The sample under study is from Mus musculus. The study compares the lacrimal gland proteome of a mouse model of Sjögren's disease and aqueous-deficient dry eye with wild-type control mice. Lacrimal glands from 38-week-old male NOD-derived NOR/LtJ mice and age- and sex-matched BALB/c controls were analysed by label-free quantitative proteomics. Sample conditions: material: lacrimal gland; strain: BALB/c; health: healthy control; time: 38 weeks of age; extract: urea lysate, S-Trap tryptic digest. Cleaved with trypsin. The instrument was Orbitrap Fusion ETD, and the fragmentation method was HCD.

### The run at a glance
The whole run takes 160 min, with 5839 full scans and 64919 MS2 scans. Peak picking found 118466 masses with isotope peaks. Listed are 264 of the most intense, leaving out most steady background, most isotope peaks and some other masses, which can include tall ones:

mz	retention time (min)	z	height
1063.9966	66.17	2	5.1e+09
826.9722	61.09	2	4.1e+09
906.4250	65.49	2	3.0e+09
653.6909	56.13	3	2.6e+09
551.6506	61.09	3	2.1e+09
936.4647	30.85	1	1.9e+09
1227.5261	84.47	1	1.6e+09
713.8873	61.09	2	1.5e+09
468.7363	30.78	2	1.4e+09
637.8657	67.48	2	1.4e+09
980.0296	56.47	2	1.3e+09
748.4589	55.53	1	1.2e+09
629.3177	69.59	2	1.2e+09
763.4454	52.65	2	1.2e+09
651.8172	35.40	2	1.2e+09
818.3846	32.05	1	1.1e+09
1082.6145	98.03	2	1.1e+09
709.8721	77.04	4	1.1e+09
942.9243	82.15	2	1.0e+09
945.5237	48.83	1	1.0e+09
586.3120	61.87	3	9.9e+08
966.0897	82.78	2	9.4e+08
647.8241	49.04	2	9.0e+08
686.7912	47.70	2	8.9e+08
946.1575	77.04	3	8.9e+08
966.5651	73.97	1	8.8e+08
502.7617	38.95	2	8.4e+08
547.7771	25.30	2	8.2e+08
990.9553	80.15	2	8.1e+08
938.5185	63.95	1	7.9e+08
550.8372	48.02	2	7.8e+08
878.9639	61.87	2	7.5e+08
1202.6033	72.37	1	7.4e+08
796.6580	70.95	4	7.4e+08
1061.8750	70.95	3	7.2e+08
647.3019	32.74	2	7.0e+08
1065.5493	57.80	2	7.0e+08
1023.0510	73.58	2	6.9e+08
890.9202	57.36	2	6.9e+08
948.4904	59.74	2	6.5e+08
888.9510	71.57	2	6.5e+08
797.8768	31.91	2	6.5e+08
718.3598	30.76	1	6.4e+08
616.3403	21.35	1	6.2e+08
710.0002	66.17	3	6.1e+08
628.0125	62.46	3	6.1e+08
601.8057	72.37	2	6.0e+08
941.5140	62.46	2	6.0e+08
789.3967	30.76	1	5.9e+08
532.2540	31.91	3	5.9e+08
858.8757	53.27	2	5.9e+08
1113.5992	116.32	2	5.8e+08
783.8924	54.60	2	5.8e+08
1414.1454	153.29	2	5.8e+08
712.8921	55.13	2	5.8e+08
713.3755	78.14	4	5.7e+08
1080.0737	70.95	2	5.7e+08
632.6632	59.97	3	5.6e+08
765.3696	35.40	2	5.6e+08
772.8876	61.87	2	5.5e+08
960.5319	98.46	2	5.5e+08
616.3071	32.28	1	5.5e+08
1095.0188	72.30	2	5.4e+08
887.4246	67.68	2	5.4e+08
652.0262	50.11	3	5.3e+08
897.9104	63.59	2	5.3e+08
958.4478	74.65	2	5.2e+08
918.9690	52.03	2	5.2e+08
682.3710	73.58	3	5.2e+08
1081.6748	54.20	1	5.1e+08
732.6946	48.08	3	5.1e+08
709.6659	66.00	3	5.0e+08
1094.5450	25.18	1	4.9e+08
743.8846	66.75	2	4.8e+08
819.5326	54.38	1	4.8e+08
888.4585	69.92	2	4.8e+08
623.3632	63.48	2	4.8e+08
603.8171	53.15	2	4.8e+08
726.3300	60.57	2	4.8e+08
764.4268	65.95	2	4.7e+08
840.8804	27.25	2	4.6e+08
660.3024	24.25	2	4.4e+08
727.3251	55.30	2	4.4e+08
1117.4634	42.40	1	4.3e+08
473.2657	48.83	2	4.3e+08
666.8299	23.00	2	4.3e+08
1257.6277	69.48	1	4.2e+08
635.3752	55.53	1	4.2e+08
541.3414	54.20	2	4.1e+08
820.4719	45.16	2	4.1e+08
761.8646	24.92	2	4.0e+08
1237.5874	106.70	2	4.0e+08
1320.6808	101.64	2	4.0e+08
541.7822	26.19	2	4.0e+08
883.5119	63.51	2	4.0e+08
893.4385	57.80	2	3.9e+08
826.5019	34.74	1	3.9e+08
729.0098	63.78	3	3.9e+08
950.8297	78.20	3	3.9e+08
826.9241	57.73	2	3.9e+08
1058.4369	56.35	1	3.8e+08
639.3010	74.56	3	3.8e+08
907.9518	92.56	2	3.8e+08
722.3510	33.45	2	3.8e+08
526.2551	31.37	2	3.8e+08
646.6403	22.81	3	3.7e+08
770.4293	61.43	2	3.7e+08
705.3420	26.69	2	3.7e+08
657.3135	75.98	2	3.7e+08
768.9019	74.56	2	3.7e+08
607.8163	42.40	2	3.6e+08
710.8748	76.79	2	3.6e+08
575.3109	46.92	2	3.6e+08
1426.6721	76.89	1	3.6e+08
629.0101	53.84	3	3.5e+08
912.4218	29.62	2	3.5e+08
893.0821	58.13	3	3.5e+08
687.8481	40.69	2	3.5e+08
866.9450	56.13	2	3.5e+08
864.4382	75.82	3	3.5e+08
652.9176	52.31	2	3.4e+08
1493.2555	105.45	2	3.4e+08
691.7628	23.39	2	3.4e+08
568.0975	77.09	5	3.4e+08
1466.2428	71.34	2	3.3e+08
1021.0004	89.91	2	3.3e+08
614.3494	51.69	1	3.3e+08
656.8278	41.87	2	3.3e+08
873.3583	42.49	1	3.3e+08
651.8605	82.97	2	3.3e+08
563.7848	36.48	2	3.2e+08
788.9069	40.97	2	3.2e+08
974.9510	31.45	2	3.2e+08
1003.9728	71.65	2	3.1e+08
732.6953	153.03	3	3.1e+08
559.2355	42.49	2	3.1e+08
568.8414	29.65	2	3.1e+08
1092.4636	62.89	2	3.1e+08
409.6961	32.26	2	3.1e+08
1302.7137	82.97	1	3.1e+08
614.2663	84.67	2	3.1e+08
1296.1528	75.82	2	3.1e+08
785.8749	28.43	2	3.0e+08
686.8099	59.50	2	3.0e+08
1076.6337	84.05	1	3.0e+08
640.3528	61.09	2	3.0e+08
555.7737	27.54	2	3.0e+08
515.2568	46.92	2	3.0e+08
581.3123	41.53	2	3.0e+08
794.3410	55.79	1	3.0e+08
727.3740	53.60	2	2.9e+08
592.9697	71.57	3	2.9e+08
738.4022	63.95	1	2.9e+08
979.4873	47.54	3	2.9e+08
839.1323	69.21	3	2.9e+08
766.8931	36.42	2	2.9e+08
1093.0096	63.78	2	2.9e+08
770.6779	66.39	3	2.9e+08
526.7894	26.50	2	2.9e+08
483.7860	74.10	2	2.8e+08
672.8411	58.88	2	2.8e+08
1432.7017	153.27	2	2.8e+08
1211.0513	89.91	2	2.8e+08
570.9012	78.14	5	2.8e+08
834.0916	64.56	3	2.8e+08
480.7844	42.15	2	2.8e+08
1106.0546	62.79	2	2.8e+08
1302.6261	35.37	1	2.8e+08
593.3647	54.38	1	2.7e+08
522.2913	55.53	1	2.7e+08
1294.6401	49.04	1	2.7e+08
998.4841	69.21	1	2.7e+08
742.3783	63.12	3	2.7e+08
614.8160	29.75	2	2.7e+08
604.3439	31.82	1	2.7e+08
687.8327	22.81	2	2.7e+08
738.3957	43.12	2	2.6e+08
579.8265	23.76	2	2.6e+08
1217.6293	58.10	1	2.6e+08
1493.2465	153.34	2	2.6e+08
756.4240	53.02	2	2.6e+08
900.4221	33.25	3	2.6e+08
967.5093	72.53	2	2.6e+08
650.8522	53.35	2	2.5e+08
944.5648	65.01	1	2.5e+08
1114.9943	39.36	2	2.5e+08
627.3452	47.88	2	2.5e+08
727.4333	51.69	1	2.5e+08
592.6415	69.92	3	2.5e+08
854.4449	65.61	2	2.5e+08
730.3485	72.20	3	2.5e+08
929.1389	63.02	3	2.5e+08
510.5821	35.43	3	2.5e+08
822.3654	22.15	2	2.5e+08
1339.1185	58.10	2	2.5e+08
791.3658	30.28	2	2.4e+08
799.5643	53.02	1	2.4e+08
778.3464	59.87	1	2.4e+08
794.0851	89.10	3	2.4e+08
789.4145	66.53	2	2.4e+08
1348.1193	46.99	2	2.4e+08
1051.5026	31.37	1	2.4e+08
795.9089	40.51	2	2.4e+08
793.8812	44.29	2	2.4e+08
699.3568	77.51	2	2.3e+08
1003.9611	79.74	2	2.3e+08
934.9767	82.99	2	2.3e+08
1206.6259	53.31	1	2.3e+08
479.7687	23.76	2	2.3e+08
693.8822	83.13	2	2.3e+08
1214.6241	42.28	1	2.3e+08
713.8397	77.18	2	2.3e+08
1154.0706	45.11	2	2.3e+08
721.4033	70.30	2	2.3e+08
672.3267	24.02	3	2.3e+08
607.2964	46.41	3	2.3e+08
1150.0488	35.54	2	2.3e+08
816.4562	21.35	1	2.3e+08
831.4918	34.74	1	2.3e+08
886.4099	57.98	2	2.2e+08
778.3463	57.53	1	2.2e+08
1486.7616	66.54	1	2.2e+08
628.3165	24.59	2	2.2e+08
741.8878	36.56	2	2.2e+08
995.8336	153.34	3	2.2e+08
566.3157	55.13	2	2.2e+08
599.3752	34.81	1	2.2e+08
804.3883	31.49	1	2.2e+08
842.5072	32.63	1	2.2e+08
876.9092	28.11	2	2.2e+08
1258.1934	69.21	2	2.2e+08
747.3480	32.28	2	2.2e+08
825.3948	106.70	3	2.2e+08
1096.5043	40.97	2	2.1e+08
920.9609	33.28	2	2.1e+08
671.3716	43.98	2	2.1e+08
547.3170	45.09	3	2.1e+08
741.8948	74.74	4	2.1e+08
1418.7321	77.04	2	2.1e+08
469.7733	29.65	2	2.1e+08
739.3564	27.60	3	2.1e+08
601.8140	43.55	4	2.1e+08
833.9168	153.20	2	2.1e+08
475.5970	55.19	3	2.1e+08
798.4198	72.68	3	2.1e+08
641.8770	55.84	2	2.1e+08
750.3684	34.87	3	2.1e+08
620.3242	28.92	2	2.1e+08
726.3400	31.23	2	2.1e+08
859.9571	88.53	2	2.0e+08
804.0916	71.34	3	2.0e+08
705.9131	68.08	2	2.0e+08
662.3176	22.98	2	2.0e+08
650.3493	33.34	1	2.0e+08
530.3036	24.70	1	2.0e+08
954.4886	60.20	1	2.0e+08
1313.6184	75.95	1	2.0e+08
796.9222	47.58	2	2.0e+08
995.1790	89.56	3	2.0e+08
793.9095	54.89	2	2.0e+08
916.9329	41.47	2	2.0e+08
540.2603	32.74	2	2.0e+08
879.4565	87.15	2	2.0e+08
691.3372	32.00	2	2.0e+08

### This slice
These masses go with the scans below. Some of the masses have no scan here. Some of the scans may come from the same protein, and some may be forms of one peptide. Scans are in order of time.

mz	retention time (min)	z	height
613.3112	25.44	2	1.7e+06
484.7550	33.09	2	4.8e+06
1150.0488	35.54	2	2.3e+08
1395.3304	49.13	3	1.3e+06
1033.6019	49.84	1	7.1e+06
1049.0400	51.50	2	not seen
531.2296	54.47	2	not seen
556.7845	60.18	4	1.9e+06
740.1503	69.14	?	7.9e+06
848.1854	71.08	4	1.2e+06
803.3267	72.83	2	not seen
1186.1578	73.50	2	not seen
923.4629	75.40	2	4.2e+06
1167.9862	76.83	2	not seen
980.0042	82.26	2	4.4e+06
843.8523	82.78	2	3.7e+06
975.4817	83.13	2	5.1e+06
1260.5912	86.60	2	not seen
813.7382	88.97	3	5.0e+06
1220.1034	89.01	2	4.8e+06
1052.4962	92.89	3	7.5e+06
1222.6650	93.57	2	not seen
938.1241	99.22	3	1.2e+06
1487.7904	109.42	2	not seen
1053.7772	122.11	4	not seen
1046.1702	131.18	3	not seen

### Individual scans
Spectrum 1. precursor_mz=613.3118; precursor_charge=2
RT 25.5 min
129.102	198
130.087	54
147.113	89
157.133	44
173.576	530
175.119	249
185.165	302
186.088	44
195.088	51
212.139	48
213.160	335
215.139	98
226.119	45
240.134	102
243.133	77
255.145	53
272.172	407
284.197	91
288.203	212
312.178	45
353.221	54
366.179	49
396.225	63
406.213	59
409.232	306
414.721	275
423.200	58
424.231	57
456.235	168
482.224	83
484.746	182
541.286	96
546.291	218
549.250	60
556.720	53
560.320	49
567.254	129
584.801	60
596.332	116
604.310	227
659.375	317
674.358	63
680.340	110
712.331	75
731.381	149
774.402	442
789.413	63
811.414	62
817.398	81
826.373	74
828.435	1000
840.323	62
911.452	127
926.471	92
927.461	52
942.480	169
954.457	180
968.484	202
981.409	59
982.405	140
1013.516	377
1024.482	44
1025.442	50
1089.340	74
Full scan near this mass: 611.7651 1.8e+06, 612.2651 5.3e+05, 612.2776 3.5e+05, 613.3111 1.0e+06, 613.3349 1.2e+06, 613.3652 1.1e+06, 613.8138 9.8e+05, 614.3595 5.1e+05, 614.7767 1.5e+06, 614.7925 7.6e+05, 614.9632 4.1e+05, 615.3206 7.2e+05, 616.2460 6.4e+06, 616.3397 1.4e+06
Peak assignments: y1-H2O 129.102 | y1-NH3 130.087 | y1 147.113 | a2 157.133 | y5-H2O 549.250 | y5 567.254 | p-H2O(2+) 604.310 | y6 680.340 | y7 817.398 | y8 954.457 | y9-NH3 1024.482
Peptide call: AISHHLC[+45.9877]GLTK
How sure: 90%
Runners-up: none close
From: Asparaginyl-tRNA synthetase 1 (Nars1, A0A494BB81)

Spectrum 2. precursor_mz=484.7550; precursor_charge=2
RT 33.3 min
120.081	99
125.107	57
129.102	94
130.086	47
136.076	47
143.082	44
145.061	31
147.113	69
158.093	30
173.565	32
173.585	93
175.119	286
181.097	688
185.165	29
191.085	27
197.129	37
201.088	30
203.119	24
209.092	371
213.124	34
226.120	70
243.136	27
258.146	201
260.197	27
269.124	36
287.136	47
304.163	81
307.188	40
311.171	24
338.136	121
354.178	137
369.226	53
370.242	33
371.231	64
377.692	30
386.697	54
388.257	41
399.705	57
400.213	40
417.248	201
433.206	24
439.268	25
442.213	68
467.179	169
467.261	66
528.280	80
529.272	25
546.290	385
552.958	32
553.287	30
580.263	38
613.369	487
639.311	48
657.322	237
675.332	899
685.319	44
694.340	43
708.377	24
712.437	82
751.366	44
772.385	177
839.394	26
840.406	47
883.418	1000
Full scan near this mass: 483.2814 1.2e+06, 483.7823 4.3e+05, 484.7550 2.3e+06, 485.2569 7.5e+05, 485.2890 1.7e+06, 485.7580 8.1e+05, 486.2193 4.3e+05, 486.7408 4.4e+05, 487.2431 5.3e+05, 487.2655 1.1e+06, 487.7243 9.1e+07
Peak assignments: y1-NH3 158.093 | y1 175.119 | y2-NH3 287.136 | y2 304.163 | y5(2+) 307.188 | b3-H2O 338.136 | y3 417.248 | y5 613.369
Peptide call: EEPPVLER
How sure: 95%
Runners-up: none close
From: Histone-lysine N-methyltransferase, H3 lysine-36 specific (Nsd1, O88491)

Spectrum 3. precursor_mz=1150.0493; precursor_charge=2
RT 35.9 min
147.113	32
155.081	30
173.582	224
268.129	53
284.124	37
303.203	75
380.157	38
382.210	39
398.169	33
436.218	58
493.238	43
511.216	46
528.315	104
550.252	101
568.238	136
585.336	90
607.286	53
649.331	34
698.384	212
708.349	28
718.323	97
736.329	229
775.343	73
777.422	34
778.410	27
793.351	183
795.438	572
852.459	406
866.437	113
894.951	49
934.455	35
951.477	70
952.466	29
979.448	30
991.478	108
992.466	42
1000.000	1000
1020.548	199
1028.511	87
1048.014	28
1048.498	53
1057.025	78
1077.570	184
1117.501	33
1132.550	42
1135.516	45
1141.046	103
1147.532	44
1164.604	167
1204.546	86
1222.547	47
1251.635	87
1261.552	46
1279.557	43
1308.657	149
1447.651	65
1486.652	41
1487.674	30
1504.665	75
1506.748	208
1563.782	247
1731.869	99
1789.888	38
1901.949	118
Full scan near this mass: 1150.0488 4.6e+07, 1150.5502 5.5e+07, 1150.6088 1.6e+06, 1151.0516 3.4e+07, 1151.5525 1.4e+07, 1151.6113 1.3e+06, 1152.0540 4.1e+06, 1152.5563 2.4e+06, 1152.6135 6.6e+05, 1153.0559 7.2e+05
Peak assignments: no ion series assigned
Peptide call: not identified

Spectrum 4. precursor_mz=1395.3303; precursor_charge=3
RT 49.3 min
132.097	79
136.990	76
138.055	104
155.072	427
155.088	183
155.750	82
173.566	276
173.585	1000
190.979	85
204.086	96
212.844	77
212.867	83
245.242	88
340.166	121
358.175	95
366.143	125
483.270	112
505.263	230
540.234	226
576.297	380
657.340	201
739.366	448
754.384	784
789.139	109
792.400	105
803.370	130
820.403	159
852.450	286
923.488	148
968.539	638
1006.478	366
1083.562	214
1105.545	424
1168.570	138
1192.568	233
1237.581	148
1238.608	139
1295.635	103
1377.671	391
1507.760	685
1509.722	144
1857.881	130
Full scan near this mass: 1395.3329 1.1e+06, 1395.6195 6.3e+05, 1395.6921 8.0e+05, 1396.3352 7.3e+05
Peak assignments: y4 483.270 | int(PPTED) 540.234 | y13(2+) 754.384 | y8 968.539 | y9 1083.562 | y21(2+) 1238.608 | y11-H2O 1295.635 | y13 1507.760
Peptide call: LSAGAAPSEESPERPVEPTEEQQQQPPTEDPQFLHQAK via the M+1 peak
How sure: 60%
Runners-up: none close
From: Synapse-associated protein 1 (Syap1, Q9D5V6), if the peptide is right

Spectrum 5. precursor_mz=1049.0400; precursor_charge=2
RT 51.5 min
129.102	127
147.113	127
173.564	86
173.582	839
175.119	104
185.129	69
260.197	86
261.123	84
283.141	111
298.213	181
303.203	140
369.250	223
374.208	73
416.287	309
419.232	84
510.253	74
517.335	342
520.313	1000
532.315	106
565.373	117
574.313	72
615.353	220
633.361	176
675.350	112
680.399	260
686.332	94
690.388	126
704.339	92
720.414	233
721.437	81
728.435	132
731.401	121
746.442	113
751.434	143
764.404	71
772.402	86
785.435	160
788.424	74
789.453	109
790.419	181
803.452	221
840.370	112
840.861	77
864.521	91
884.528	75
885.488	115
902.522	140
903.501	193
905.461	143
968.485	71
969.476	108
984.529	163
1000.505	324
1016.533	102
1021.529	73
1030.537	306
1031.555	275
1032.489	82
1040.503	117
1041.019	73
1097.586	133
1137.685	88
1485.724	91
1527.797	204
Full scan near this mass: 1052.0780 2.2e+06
Peak assignments: y1-H2O 129.102 | y1 147.113 | y6 675.350 | y7 788.424 | y9 1000.505 | b9 1097.586 | y13 1485.724
Peptide call: KQELIEDLQPDISQNAQK
How sure: 90%
Runners-up: none close
From: Protein Hook homolog 1 (Hook1, Q8BIL5)

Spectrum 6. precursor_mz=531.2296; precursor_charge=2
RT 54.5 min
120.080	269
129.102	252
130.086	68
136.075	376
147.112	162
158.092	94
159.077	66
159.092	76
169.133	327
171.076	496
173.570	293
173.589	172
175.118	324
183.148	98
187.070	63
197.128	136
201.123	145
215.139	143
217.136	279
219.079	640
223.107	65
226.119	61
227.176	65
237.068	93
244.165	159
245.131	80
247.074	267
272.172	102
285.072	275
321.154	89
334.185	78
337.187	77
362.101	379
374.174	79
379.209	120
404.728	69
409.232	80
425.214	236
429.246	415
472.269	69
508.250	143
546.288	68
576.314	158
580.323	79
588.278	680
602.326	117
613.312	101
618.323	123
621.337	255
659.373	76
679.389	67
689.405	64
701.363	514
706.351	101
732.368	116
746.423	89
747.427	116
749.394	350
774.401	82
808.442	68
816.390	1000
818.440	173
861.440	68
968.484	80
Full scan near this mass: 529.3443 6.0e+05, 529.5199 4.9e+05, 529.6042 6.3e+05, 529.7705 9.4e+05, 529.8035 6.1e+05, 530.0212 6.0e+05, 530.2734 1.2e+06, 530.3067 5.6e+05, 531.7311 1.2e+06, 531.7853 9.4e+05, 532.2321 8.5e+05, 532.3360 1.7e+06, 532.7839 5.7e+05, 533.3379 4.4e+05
Peak assignments: immonium F 120.080 | immonium Y 136.075 | y1-NH3 158.092 | y1 175.118 | a2 285.072 | y3 379.209 | y4 508.250 | y5 621.337 | y6-NH3 732.368 | y6 749.394
Peptide call: C[+45.9877]YQLEFGR
How sure: 99%
Runners-up: none close
From: Annexin A7 (Anxa7, Q07076)
Apparently also in the isolation window: DMDLYSYR (2+, m/z 531.73): b2 247.074 | b3 362.101 | y3 425.214 | y4 588.278 | y5 701.363 | y6 816.390

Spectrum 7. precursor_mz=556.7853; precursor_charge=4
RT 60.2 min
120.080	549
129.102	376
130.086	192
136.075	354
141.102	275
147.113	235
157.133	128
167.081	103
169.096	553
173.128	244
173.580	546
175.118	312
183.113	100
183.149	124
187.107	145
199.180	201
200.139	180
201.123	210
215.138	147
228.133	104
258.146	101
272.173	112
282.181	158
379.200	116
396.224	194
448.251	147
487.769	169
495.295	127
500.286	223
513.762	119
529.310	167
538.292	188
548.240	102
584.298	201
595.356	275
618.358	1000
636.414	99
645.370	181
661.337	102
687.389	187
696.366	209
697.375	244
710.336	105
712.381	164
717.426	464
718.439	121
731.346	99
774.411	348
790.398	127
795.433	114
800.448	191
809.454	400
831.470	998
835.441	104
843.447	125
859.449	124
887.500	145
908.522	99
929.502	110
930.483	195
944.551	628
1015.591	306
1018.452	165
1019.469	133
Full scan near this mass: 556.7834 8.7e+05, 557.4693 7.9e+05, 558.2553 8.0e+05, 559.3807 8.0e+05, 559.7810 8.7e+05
Peak assignments: y1 175.118 | y3-NH3(2+) 200.139 | y6-NH3(2+) 379.200 | y8(2+) 487.769 | y9(2+) 538.292 | b5-H2O 548.240 | y5 645.370 | b6-H2O 661.337 | y6 774.411 | y7 887.500 | b9-H2O 1018.452
Peptide call: EELGHLQNDLTSLENDKIR
How sure: 90%
Runners-up: none close
From: Protein POF1B (Pof1b, Q8K4L4)

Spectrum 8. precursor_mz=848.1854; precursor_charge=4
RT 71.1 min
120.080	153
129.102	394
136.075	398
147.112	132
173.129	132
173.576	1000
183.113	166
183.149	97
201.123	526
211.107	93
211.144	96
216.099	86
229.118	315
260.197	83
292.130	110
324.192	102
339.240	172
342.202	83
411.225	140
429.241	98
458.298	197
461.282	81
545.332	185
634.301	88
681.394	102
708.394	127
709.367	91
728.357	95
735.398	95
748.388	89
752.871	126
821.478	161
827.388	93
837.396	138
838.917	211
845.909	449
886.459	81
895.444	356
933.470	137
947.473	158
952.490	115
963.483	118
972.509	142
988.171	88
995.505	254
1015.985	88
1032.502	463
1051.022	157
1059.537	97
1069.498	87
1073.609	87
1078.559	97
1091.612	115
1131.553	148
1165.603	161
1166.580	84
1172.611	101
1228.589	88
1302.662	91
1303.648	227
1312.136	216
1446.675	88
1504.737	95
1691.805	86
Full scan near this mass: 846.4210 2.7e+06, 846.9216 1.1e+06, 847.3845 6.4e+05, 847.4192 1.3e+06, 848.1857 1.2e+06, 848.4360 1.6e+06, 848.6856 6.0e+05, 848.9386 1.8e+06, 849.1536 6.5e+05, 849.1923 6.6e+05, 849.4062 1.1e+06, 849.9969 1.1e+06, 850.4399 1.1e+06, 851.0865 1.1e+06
Peak assignments: y1-H2O 129.102 | immonium Y 136.075 | y1 147.112 | int(PL-CO) 183.149 | a2 201.123 | b2-H2O 211.107 | int(PL) 211.144 | int(QS) 216.099 | b2 229.118 | y2 260.197 | int(YQ) 292.130 | b3-H2O 324.192 | int(PLK) 339.240 | b3 342.202 | b4-H2O 411.225 | b4 429.241 | y4 458.298 | y5 545.332 | y6 708.394 | b14-H2O(2+) 735.398 | y13(2+) 752.871 | y7 821.478 | y14-NH3(2+) 837.396 | y14(2+) 845.909 | y15(2+) 895.444 | y17(2+) 995.505 | y18-NH3(2+) 1051.022 | y18(2+) 1059.537 | y9 1078.559 | b11-H2O 1091.612 | y10 1165.603 | y11 1302.662 | y23-NH3(2+) 1303.648 | y23(2+) 1312.136 | y13 1504.737
Peptide call: EVLSPLKPASSYQSLVWSDHSQELYSPTLK
How sure: 99%
Runners-up: none close
From: Protein POF1B (Pof1b, Q8K4L4)

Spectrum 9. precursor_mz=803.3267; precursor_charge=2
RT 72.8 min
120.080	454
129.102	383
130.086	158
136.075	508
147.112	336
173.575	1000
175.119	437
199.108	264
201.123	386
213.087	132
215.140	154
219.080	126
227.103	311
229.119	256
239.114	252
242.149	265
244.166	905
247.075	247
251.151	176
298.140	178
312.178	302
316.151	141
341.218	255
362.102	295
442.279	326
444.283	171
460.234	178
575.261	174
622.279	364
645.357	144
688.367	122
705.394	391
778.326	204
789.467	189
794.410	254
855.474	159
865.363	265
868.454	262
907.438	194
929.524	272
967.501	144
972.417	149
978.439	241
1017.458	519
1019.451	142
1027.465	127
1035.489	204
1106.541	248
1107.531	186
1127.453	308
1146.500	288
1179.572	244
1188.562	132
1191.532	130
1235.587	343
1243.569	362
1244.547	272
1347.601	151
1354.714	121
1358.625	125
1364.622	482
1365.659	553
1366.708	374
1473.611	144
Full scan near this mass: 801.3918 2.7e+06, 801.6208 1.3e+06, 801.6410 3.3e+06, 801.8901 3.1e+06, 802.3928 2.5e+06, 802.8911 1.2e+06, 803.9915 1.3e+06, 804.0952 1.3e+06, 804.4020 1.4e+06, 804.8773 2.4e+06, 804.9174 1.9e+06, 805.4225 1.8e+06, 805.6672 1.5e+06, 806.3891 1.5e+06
Peak assignments: immonium Y 136.075 | y1 175.119 | a2 201.123 | b2 229.119 | b3-H2O 298.140 | y2 312.178 | b3 316.151 | y6 778.326 | y7 865.363 | y8 978.439 | y9 1127.453 | y12-NH3 1473.611
Peptide call: DLSYC[+45.9877]LSGMYDHR
How sure: 98%
Runners-up: none close
From: Heterogeneous nuclear ribonucleoprotein F (Hnrnpf, Q9Z2X1)
Apparently also in the isolation window: MDDPEC[+45.9877]YFNSLPK (2+, m/z 802.82): y1 147.112 | y2 244.166 | b2 247.075 | b3 362.102 | y4 444.283 | y6 705.394 | y7 868.454 | y8 1017.458 | y9 1146.500

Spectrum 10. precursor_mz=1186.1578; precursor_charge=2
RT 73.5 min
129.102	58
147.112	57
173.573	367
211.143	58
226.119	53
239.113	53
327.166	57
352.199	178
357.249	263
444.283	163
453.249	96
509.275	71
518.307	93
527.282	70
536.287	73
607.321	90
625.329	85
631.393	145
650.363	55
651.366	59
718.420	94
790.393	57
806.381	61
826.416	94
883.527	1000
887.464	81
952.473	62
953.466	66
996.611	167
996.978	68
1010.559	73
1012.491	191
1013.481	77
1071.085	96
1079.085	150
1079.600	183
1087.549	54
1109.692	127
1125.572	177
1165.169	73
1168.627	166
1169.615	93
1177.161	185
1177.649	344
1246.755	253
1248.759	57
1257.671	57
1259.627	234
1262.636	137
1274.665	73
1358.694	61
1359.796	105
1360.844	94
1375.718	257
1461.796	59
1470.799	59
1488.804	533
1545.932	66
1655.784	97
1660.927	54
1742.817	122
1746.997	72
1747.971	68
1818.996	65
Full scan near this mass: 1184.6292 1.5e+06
Peak assignments: y1-H2O 129.102 | y1 147.112 | int(IP) 211.143 | int(PQ) 226.119 | int(HT) 239.113 | int(PQT) 327.166 | b3 352.199 | y3 357.249 | y4 444.283 | b4 453.249 | int(PQTLS) 527.282 | b5-H2O 536.287 | b6-H2O 607.321 | b6 625.329 | b8 826.416 | y8 883.527 | y9 996.611 | y18(2+) 1010.559 | b9 1012.491 | y19(2+) 1079.085 | y10 1109.692 | b10 1125.572 | p-H2O(2+) 1177.161 | p-NH3(2+) 1177.649 | y11 1246.755 | b11 1262.636 | b12-NH3 1358.694 | b12 1375.718 | b13-H2O 1470.799 | b13 1488.804 | y13 1545.932 | y15 1746.997
Peptide call: TLHTTASNWLHLIPQTLSPLK
How sure: 99%
Runners-up: none close
From: Cytoplasmic dynein 1 heavy chain 1 (Dync1h1, Q9JHU4)

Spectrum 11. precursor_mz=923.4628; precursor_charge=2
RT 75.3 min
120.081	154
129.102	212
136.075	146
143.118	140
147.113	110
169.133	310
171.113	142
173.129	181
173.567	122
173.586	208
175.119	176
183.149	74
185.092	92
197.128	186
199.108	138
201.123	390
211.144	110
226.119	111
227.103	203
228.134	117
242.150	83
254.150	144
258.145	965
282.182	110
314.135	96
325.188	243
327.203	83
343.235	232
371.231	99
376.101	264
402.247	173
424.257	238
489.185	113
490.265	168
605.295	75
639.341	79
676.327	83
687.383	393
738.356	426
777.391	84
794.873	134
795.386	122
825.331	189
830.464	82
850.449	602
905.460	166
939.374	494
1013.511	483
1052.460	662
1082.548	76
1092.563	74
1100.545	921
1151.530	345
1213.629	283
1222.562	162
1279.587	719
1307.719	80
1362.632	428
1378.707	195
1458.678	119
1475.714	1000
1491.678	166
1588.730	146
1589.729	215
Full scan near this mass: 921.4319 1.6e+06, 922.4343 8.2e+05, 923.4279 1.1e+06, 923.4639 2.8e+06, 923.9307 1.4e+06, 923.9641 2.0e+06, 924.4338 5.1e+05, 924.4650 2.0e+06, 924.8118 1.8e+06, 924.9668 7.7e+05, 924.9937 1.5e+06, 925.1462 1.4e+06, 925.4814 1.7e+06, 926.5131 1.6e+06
Peak assignments: y1-H2O 129.102 | int(LG-CO) 143.118 | y1 147.113 | int(PV-CO) 169.133 | int(LG) 171.113 | a2 173.129 | int(LP-CO) 183.149 | int(PV) 197.128 | b2 201.123 | int(LP) 211.144 | int(IN) 228.134 | int(PVG) 254.150 | b3 258.145 | int(PVGA) 325.188 | int(VIN) 327.203 | a4 343.235 | b4 371.231 | int(PVGAV) 424.257 | y5 490.265 | y6 605.295 | y7 676.327 | y15(2+) 738.356 | y8 825.331 | y9 939.374 | y10 1052.460 | y11 1151.530 | y12 1222.562 | y13 1279.587 | y15-NH3 1458.678 | y15 1475.714
Peptide call: SLGLPVGAVINC[+45.9877]ADNTGAK
How sure: 99%
Runners-up: none close
From: Large ribosomal subunit protein uL14 (Rpl23, P62830)

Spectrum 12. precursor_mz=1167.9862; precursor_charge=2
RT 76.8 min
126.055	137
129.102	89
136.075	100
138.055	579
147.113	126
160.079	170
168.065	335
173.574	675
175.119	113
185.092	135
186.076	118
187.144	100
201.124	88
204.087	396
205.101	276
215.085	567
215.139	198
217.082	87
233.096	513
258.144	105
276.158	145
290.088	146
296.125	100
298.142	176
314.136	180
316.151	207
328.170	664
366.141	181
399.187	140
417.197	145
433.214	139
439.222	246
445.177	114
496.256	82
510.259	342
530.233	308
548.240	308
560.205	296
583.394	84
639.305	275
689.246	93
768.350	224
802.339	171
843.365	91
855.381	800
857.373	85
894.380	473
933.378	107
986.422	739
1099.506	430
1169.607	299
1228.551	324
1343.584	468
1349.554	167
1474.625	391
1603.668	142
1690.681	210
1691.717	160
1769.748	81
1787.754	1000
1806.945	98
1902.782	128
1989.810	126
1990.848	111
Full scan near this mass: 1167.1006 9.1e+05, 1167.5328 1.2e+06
Peak assignments: y1-H2O 129.102 | immonium Y 136.075 | y1 147.113 | int(PS) 185.092 | int(TL-CO) 187.144 | int(LS) 201.124 | a2 205.101 | b2-H2O 215.085 | int(TL) 215.139 | int(SE) 217.082 | b2 233.096 | y2-H2O 258.144 | y2 276.158 | int(PSE-H2O) 296.125 | int(LSD-H2O) 298.142 | int(PSE) 314.136 | int(LSD) 316.151 | b3-H2O 328.170 | b4 433.214 | y3 439.222 | int(PSEM) 445.177 | y4 510.259 | b5-H2O 530.233 | b5 548.240 | int(PSEMD) 560.205 | y5 639.305 | int(PSEMDE) 689.246 | y6 768.350 | y13(2+) 802.339 | b8-H2O 843.365 | y7 855.381 | y15(2+) 894.380 | y8 986.422 | y9 1099.506 | y10 1228.551 | y11 1343.584 | b12 1349.554 | y12 1474.625 | y13 1603.668 | y14 1690.681 | y15-H2O 1769.748 | y15 1787.754 | y16 1902.782 | y17 1989.810
Peptide call: MTLSDPSEMDELMSEEAYEK
How sure: 99%
Runners-up: none close
From: Glycine cleavage system H protein, mitochondrial (Gcsh, Q91WK5)

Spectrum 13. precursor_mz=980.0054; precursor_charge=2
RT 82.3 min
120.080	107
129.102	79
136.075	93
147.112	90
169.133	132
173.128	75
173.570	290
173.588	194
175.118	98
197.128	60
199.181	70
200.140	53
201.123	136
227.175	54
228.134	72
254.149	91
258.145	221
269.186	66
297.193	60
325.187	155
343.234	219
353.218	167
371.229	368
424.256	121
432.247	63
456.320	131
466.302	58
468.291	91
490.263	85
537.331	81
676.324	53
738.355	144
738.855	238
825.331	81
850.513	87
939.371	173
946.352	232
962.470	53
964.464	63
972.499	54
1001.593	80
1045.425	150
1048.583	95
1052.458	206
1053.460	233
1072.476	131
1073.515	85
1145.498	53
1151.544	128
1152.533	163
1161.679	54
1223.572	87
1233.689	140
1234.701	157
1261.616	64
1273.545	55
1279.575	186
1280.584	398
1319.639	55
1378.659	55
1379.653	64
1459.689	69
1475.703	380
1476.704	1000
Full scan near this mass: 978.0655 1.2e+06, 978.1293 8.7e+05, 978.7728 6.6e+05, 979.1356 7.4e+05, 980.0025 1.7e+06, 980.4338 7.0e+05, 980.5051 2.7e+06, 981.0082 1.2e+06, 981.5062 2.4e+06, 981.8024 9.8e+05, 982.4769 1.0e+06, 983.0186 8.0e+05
Relative to scan 11, this peptide measures about 113.09 Da heavier. The peaks in common include that scan's y5, y7, y8, y9, y10, y13, y15 and y15(2+). Moved by the same mass: scan 11's b3 to 371.229 (b4 here).
Peak assignments: y1-H2O 129.102 | y1 147.112 | a2 173.128 | y2-H2O 200.140 | b2 201.123 | int(VGA) 228.134 | int(PVG) 254.149 | y3-NH3 258.145 | int(PVGA) 325.187 | a4 343.234 | b4-H2O 353.218 | b4 371.229 | int(PVGAV) 424.256 | b5-H2O 466.302 | y5 490.263 | y7 676.324 | y15(2+) 738.355 | y15(2+) 13C 738.855 | y8 825.331 | y9 939.371 | y10 1052.458 | y10 13C 1053.460 | y13 1279.575 | y14 1378.659 | y14 13C 1379.653 | y15 1475.703
Peptide call: ISLGLPVGAVINC[+45.9877]ADNTGAK
How sure: 99%
Runners-up: none close
From: Large ribosomal subunit protein uL14 (Rpl23, P62830)
Apparently also in the isolation window: RDDNNESDVVESLDEIYHTGTFAQIHEMQDLGDK (4+, m/z 980.94): y4 432.247 | b8 946.352 | b9 1045.425 | y9 1072.476

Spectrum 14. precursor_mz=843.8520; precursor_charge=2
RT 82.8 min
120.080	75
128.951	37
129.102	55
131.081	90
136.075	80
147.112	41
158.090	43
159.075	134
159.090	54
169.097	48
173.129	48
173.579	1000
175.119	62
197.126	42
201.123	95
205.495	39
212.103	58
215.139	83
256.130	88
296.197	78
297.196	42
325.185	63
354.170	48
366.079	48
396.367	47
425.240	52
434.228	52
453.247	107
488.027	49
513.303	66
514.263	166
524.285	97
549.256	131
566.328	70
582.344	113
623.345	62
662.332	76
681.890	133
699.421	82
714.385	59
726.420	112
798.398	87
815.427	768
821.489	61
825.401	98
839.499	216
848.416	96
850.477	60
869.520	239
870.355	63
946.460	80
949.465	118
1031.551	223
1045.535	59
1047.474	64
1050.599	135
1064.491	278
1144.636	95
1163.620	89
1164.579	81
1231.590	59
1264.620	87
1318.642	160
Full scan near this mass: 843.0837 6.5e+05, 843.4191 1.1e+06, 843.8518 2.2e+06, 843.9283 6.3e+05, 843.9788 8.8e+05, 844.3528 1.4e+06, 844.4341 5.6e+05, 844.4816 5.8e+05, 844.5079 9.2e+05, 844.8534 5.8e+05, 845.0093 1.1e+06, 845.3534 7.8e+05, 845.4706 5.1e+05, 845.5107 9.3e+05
Peak assignments: y1-H2O 129.102 | a2 131.081 | y1 147.112 | b2 159.075 | immonium W 159.090 | y2-NH3 201.123 | y4 434.228 | y5 549.256 | y6 662.332 | y7 848.416 | y8 949.465 | y9-NH3 1047.474 | y9 1064.491 | y11 1264.620
Peptide call: SAC[+45.9877]DTVDTWLDDTAK
How sure: 99%
Runners-up: none close
From: Cytoplasmic dynein 1 heavy chain 1 (Dync1h1, Q9JHU4)

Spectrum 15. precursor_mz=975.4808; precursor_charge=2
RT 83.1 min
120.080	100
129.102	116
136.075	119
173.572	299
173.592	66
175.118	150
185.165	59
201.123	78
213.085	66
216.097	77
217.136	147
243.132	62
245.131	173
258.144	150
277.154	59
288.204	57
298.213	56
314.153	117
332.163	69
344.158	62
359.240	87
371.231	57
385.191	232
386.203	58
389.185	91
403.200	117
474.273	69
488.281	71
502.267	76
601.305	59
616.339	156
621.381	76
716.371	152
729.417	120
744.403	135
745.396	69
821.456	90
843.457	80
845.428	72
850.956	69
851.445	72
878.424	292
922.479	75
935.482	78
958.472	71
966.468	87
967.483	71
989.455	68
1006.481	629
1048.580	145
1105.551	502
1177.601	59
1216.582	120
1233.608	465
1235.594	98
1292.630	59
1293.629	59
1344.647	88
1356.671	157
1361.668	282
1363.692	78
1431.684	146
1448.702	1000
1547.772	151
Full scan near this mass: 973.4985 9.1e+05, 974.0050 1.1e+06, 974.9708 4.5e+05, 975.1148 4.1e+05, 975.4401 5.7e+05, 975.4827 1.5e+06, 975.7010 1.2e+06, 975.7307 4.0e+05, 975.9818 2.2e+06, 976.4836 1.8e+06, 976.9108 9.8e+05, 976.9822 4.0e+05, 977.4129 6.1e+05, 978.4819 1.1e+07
Peak assignments: y1 175.118 | int(LS) 201.123 | int(SQ) 216.097 | a2 217.136 | b2 245.131 | int(SAV) 258.144 | y2 288.204 | b3-H2O 314.153 | b3 332.163 | int(SQQ) 344.158 | y3 359.240 | int(LSAV) 371.231 | b4-H2O 385.191 | int(AVSQ) 386.203 | b4 403.200 | a5 474.273 | y4 488.281 | b5 502.267 | y5 616.339 | y6 729.417 | b8 845.428 | y7 878.424 | p-H2O(2+) 966.468 | y8-NH3 989.455 | y8 1006.481 | y9 1105.551 | y10-NH3 1216.582 | y10 1233.608 | y11-NH3 1344.647 | y11 1361.668 | y12-NH3 1431.684 | y12 1448.702 | y13 1547.772
Peptide call: MLSAVSQQVQC[+45.9877]IQEALR
How sure: 99%
Runners-up: none close
From: Cytoplasmic dynein 1 heavy chain 1 (Dync1h1, Q9JHU4)

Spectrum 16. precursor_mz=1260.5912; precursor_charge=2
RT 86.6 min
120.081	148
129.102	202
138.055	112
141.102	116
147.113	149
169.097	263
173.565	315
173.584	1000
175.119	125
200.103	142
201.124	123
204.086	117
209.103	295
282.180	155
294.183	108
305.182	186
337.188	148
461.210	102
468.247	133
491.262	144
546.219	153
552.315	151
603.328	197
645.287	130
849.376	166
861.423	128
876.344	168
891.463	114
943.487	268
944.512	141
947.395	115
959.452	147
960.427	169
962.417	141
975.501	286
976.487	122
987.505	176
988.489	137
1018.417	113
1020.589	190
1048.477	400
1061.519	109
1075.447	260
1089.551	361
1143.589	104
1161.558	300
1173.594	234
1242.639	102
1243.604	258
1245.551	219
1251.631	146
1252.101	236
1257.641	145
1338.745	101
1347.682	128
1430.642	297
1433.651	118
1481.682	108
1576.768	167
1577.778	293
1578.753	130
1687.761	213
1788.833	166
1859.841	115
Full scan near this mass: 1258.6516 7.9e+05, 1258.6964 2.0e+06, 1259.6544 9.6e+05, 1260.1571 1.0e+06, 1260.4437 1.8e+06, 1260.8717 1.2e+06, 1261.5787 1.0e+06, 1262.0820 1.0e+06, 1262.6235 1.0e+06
Peak assignments: immonium F 120.081 | y1-H2O 129.102 | y1 147.113 | int(GAA) 200.103 | b2 201.124 | y3 305.182 | y4 468.247 | y8 876.344 | y9 947.395 | y10 1018.417 | y11 1075.447 | y13 1245.551 | p-NH3(2+) 1252.101 | b13-H2O 1257.641 | y15 1430.642 | y18 1687.761 | y19 1788.833 | y20 1859.841
Peptide call: LSFVDVATGSLGQGLGAAC[+45.9877]GMAYTGK
How sure: 90%
Runners-up: none close
From: Transketolase-like protein 2 (Tktl2, Q9D4D4)

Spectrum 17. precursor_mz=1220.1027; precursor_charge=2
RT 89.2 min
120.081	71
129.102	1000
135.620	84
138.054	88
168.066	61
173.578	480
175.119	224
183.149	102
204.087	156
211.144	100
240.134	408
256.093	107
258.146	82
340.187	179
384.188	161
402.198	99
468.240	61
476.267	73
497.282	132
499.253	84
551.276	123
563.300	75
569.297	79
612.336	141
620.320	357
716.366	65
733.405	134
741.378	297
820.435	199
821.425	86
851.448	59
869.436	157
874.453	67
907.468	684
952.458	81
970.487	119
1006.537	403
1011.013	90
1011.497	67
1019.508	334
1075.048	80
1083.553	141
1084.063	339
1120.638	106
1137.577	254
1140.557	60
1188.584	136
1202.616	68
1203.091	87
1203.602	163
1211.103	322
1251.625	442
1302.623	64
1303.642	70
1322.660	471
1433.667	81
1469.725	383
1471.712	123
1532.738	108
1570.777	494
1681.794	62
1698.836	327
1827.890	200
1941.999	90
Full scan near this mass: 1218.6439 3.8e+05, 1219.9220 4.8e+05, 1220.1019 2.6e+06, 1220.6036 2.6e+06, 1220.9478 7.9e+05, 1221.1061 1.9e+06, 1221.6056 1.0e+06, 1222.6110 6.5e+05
Peak assignments: immonium F 120.081 | y1 175.119 | int(PL-CO) 183.149 | int(PL) 211.144 | int(EK-H2O) 240.134 | b3-H2O 256.093 | int(EK) 258.146 | int(PLE) 340.187 | b4-H2O 384.188 | b4 402.198 | y4 476.267 | b5 499.253 | y5 563.300 | y11(2+) 569.297 | b6 612.336 | y6 620.320 | int(PLEQTF) 716.366 | y7 733.405 | b7 741.378 | y8 820.435 | b8 869.436 | y9 907.468 | b9 970.487 | y10 1006.537 | y19(2+) 1019.508 | y20-NH3(2+) 1075.048 | y20(2+) 1083.553 | y20(2+) 13C 1084.063 | y11 1137.577 | b11 1188.584 | p-H2O(2+) 1211.103 | y12 1251.625 | b12 1302.623 | y13 1322.660 | b13 1433.667 | y14 1469.725 | b14 1532.738 | y15 1570.777 | y16-NH3 1681.794 | y16 1698.836 | y17 1827.890
Peptide call: GSEKPLEQTFANMVSSLGSGMIR
How sure: 99%
Runners-up: none close
From: Phosphatidylinositol-3-phosphatase SAC1 (Sacm1l, Q9EP69)

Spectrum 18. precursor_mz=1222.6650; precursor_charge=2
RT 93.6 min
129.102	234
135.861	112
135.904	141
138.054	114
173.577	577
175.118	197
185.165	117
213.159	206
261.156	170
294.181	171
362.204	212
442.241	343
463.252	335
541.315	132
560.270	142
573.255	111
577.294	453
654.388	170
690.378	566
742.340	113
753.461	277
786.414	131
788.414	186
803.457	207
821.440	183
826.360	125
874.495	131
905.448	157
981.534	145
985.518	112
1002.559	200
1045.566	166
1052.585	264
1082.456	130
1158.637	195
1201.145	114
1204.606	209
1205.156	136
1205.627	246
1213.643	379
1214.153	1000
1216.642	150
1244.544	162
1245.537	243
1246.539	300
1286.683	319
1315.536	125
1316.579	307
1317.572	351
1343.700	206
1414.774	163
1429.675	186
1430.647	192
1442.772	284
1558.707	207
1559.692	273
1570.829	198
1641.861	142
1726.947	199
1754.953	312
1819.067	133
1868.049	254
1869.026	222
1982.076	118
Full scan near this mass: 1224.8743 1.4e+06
Peak assignments: y1-H2O 129.102 | int(VL-CO) 185.165 | int(VL) 213.159 | y2 261.156 | y3 362.204 | b4 442.241 | y4 463.252 | b5 541.315 | y5-NH3 560.270 | y5 577.294 | b6 654.388 | y6 690.378 | b7 753.461 | y7 803.457 | b16(2+) 821.440 | y8 874.495 | b9 981.534 | y9-NH3 985.518 | y9 1002.559 | b10 1052.585 | y11 1158.637 | p-H2O(2+) 1213.643 | p-NH3(2+) 1214.153 | b12 1286.683 | b13 1343.700 | a14 1414.774 | b14 1442.772 | b15 1570.829 | b16 1641.861 | a17 1726.947 | b17 1754.953 | b18 1868.049 | b19 1982.076
Peptide call: GRLDVLVNNAYAGVQAILNTTNK
How sure: 99%
Runners-up: none close
From: Dehydrogenase/reductase SDR family member 1 (Dhrs1, Q99L04)

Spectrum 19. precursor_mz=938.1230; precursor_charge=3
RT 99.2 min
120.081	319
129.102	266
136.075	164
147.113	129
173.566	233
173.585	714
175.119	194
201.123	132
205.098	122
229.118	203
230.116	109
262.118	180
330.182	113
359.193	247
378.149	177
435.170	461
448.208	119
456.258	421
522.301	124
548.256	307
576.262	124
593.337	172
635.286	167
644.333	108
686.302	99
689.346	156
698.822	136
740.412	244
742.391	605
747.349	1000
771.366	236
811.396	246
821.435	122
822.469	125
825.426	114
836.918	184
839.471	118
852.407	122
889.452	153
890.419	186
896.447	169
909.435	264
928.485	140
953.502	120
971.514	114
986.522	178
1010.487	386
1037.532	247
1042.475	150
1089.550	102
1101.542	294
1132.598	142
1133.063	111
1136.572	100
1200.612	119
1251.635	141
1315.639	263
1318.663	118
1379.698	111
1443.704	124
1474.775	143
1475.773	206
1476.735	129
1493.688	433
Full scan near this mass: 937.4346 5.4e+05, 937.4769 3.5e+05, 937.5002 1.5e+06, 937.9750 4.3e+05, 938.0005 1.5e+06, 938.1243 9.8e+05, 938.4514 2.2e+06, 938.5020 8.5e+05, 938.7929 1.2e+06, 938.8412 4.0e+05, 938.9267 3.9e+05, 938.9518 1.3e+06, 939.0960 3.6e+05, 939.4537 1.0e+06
Peak assignments: immonium F 120.081 | y1 175.119 | int(FGG) 262.118 | b3 378.149 | b4 435.170 | y4 456.258 | b5 548.256 | b6 635.286 | y14(2+) 698.822 | y15(2+) 747.349 | y7 771.366 | y16(2+) 811.396 | y18(2+) 896.447 | y10 1042.475 | y21(2+) 1089.550 | y22(2+) 1133.063 | y15 1493.688
Peptide call: [+42.0106]-MFGGLSSWLGLKPPEGAAAEGEEPPSR
How sure: 90%
Runners-up: none close
From: Synapse-associated protein 1 (Syap1, Q9D5V6)

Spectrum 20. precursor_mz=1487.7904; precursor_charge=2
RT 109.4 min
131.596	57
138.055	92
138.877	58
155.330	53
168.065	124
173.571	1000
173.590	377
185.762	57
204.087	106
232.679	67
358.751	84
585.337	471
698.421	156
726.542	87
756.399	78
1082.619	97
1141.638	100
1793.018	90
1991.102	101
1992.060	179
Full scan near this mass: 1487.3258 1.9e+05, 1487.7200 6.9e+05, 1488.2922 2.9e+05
Peak assignments: y5 585.337 | y6 698.421 | b8 756.399 | y10 1082.619 | y19 1991.102
Peptide call: GLAQADLSLDPTPSGLENLAAEILPAELR
How sure: 60%
Runners-up: none close
From: Protein Hook homolog 2 (Hook2, Q7TMK6), if the peptide is right

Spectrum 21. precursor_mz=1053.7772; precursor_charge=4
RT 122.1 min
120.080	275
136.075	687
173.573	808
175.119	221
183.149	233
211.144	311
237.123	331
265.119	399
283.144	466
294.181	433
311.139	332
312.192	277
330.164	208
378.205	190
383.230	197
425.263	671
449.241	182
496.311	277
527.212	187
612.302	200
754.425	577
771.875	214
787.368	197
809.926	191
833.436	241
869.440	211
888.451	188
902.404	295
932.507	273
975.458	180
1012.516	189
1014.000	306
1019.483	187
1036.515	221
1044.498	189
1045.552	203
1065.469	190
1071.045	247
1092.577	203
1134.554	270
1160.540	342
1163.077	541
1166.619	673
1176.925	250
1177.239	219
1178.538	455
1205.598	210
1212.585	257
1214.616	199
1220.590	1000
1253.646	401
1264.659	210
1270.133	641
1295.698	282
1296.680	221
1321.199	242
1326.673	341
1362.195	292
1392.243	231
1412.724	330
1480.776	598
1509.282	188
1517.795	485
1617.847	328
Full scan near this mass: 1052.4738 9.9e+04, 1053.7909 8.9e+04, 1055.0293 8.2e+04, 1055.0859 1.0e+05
Peak assignments: immonium F 120.080 | immonium Y 136.075 | y1 175.119 | int(LP-CO) 183.149 | int(LP) 211.144 | a2 283.144 | int(PLT-H2O) 294.181 | b2 311.139 | int(PLT) 312.192 | int(TDL) 330.164 | int(PLTA) 383.230 | y3 425.263 | int(PLTAL) 496.311 | b4 527.212 | y6 754.425 | b6 787.368 | y7 869.440 | b7 902.404 | y18(2+) 1014.000 | b8 1065.469 | y20(2+) 1134.554 | b9-H2O 1160.540 | y21(2+) 1163.077 | y10 1166.619 | b9 1178.538 | y22(2+) 1220.590 | y11 1253.646 | y23(2+) 1270.133 | y24(2+) 1326.673 | y25(2+) 1362.195 | y26(2+) 1412.724 | y14 1480.776 | y28-NH3(2+) 1509.282 | y28(2+) 1517.795 | y15 1617.847
Peptide call: YFTDLFDYLPLTALVDGQIFC[+45.9877]LHGGLSPSIDTLDHIR
How sure: 99%
Runners-up: none close
From: Serine/threonine-protein phosphatase 2A catalytic subunit alpha isoform (Ppp2ca, P63330) (or a close relative)

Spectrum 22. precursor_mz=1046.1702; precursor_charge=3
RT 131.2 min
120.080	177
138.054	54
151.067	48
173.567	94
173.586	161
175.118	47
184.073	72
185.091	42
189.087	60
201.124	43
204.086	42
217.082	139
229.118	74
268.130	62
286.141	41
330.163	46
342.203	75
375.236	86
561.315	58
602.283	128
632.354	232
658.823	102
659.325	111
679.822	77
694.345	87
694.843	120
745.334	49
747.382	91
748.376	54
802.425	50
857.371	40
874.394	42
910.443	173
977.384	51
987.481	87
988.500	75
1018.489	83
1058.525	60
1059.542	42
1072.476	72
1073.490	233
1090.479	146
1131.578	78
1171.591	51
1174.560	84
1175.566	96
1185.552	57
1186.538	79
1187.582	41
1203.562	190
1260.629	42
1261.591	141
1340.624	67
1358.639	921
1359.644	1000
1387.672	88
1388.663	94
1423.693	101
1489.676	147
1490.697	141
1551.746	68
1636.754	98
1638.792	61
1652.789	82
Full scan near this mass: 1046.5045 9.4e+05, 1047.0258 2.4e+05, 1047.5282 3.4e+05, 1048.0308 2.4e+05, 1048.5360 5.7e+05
Peak assignments: immonium F 120.080 | y1 175.118 | int(PS) 185.091 | a2 189.087 | int(LS) 201.124 | b2 217.082 | int(PST-H2O) 268.130 | int(PST) 286.141 | b3 330.163 | y3 375.236 | y4 561.315 | y5 632.354 | y11(2+) 679.822 | y12(2+) 745.334 | y6 747.382 | y7 910.443 | b9 977.384 | b10-H2O 1072.476 | y8 1073.490 | b10 1090.479 | y9 1174.560 | a11 1175.566 | b11-H2O 1185.552 | b11-NH3 1186.538 | b11 1203.562 | y10 1261.591 | y11-H2O 1340.624 | y11 1358.639 | y11 13C 1359.644 | b13 1387.672 | y12 1489.676 | y13 1636.754
Peptide call: SELSGNMEELILALFMPSTYYDAWSLR
How sure: 99%
Runners-up: none close
From: Annexin A7 (Anxa7, Q07076)

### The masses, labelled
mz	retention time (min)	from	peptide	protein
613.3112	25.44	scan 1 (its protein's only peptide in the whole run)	AISHHLC[+45.9877]GLTK	Nars1 (rests on one peptide)
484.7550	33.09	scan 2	EEPPVLER	Nsd1
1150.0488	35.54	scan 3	not assigned	-
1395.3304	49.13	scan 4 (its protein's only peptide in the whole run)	LSAGAAPSEESPERPVEPTEEQQQQPPTEDPQFLHQAK via the M+1 peak (uncertain)	Syap1, if the peptide is right (rests on one peptide)
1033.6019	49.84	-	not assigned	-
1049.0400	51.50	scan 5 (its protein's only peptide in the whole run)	KQELIEDLQPDISQNAQK	Hook1 (rests on one peptide)
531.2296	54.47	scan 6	C[+45.9877]YQLEFGR	Anxa7
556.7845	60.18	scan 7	EELGHLQNDLTSLENDKIR	Pof1b
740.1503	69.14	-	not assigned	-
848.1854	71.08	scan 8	EVLSPLKPASSYQSLVWSDHSQELYSPTLK	Pof1b
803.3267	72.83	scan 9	DLSYC[+45.9877]LSGMYDHR	Hnrnpf
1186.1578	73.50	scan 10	TLHTTASNWLHLIPQTLSPLK	Dync1h1
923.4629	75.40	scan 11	SLGLPVGAVINC[+45.9877]ADNTGAK	Rpl23
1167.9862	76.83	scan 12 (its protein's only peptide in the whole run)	MTLSDPSEMDELMSEEAYEK	Gcsh (rests on one peptide)
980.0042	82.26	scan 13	ISLGLPVGAVINC[+45.9877]ADNTGAK	Rpl23
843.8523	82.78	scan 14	SAC[+45.9877]DTVDTWLDDTAK	Dync1h1
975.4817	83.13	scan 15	MLSAVSQQVQC[+45.9877]IQEALR	Dync1h1
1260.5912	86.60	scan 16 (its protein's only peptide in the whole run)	LSFVDVATGSLGQGLGAAC[+45.9877]GMAYTGK	Tktl2 (rests on one peptide)
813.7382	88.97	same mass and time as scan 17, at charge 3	GSEKPLEQTFANMVSSLGSGMIR	Sacm1l
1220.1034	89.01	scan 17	GSEKPLEQTFANMVSSLGSGMIR	Sacm1l
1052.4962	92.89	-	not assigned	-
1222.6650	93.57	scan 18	GRLDVLVNNAYAGVQAILNTTNK	Dhrs1
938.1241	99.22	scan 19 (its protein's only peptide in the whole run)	[+42.0106]-MFGGLSSWLGLKPPEGAAAEGEEPPSR	Syap1 (rests on one peptide)
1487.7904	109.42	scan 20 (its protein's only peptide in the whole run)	GLAQADLSLDPTPSGLENLAAEILPAELR (uncertain)	Hook2, if the peptide is right (rests on one peptide)
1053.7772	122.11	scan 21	YFTDLFDYLPLTALVDGQIFC[+45.9877]LHGGLSPSIDTLDHIR	Ppp2ca (or a close relative)
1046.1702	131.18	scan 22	SELSGNMEELILALFMPSTYYDAWSLR	Anxa7

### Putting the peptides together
- Scans 6 and 22: 2 peptides of Annexin A7 (Anxa7, Q07076). These scans cover residues 216-242 and 273-280 of its 463 residues.
- Scans 7 and 8: 2 peptides of Protein POF1B (Pof1b, Q8K4L4). These scans cover residues 74-103 and 338-356 of its 587 residues.
- Scans 10, 14 and 15: 3 peptides of Cytoplasmic dynein 1 heavy chain 1 (Dync1h1, Q9JHU4). These scans cover residues 1965-1981, 4212-4226 and 4377-4397 of its 4644 residues.
- Scans 11 and 13: 2 peptides of Large ribosomal subunit protein uL14 (Rpl23, P62830). These scans cover residues 16-35 of its 140 residues.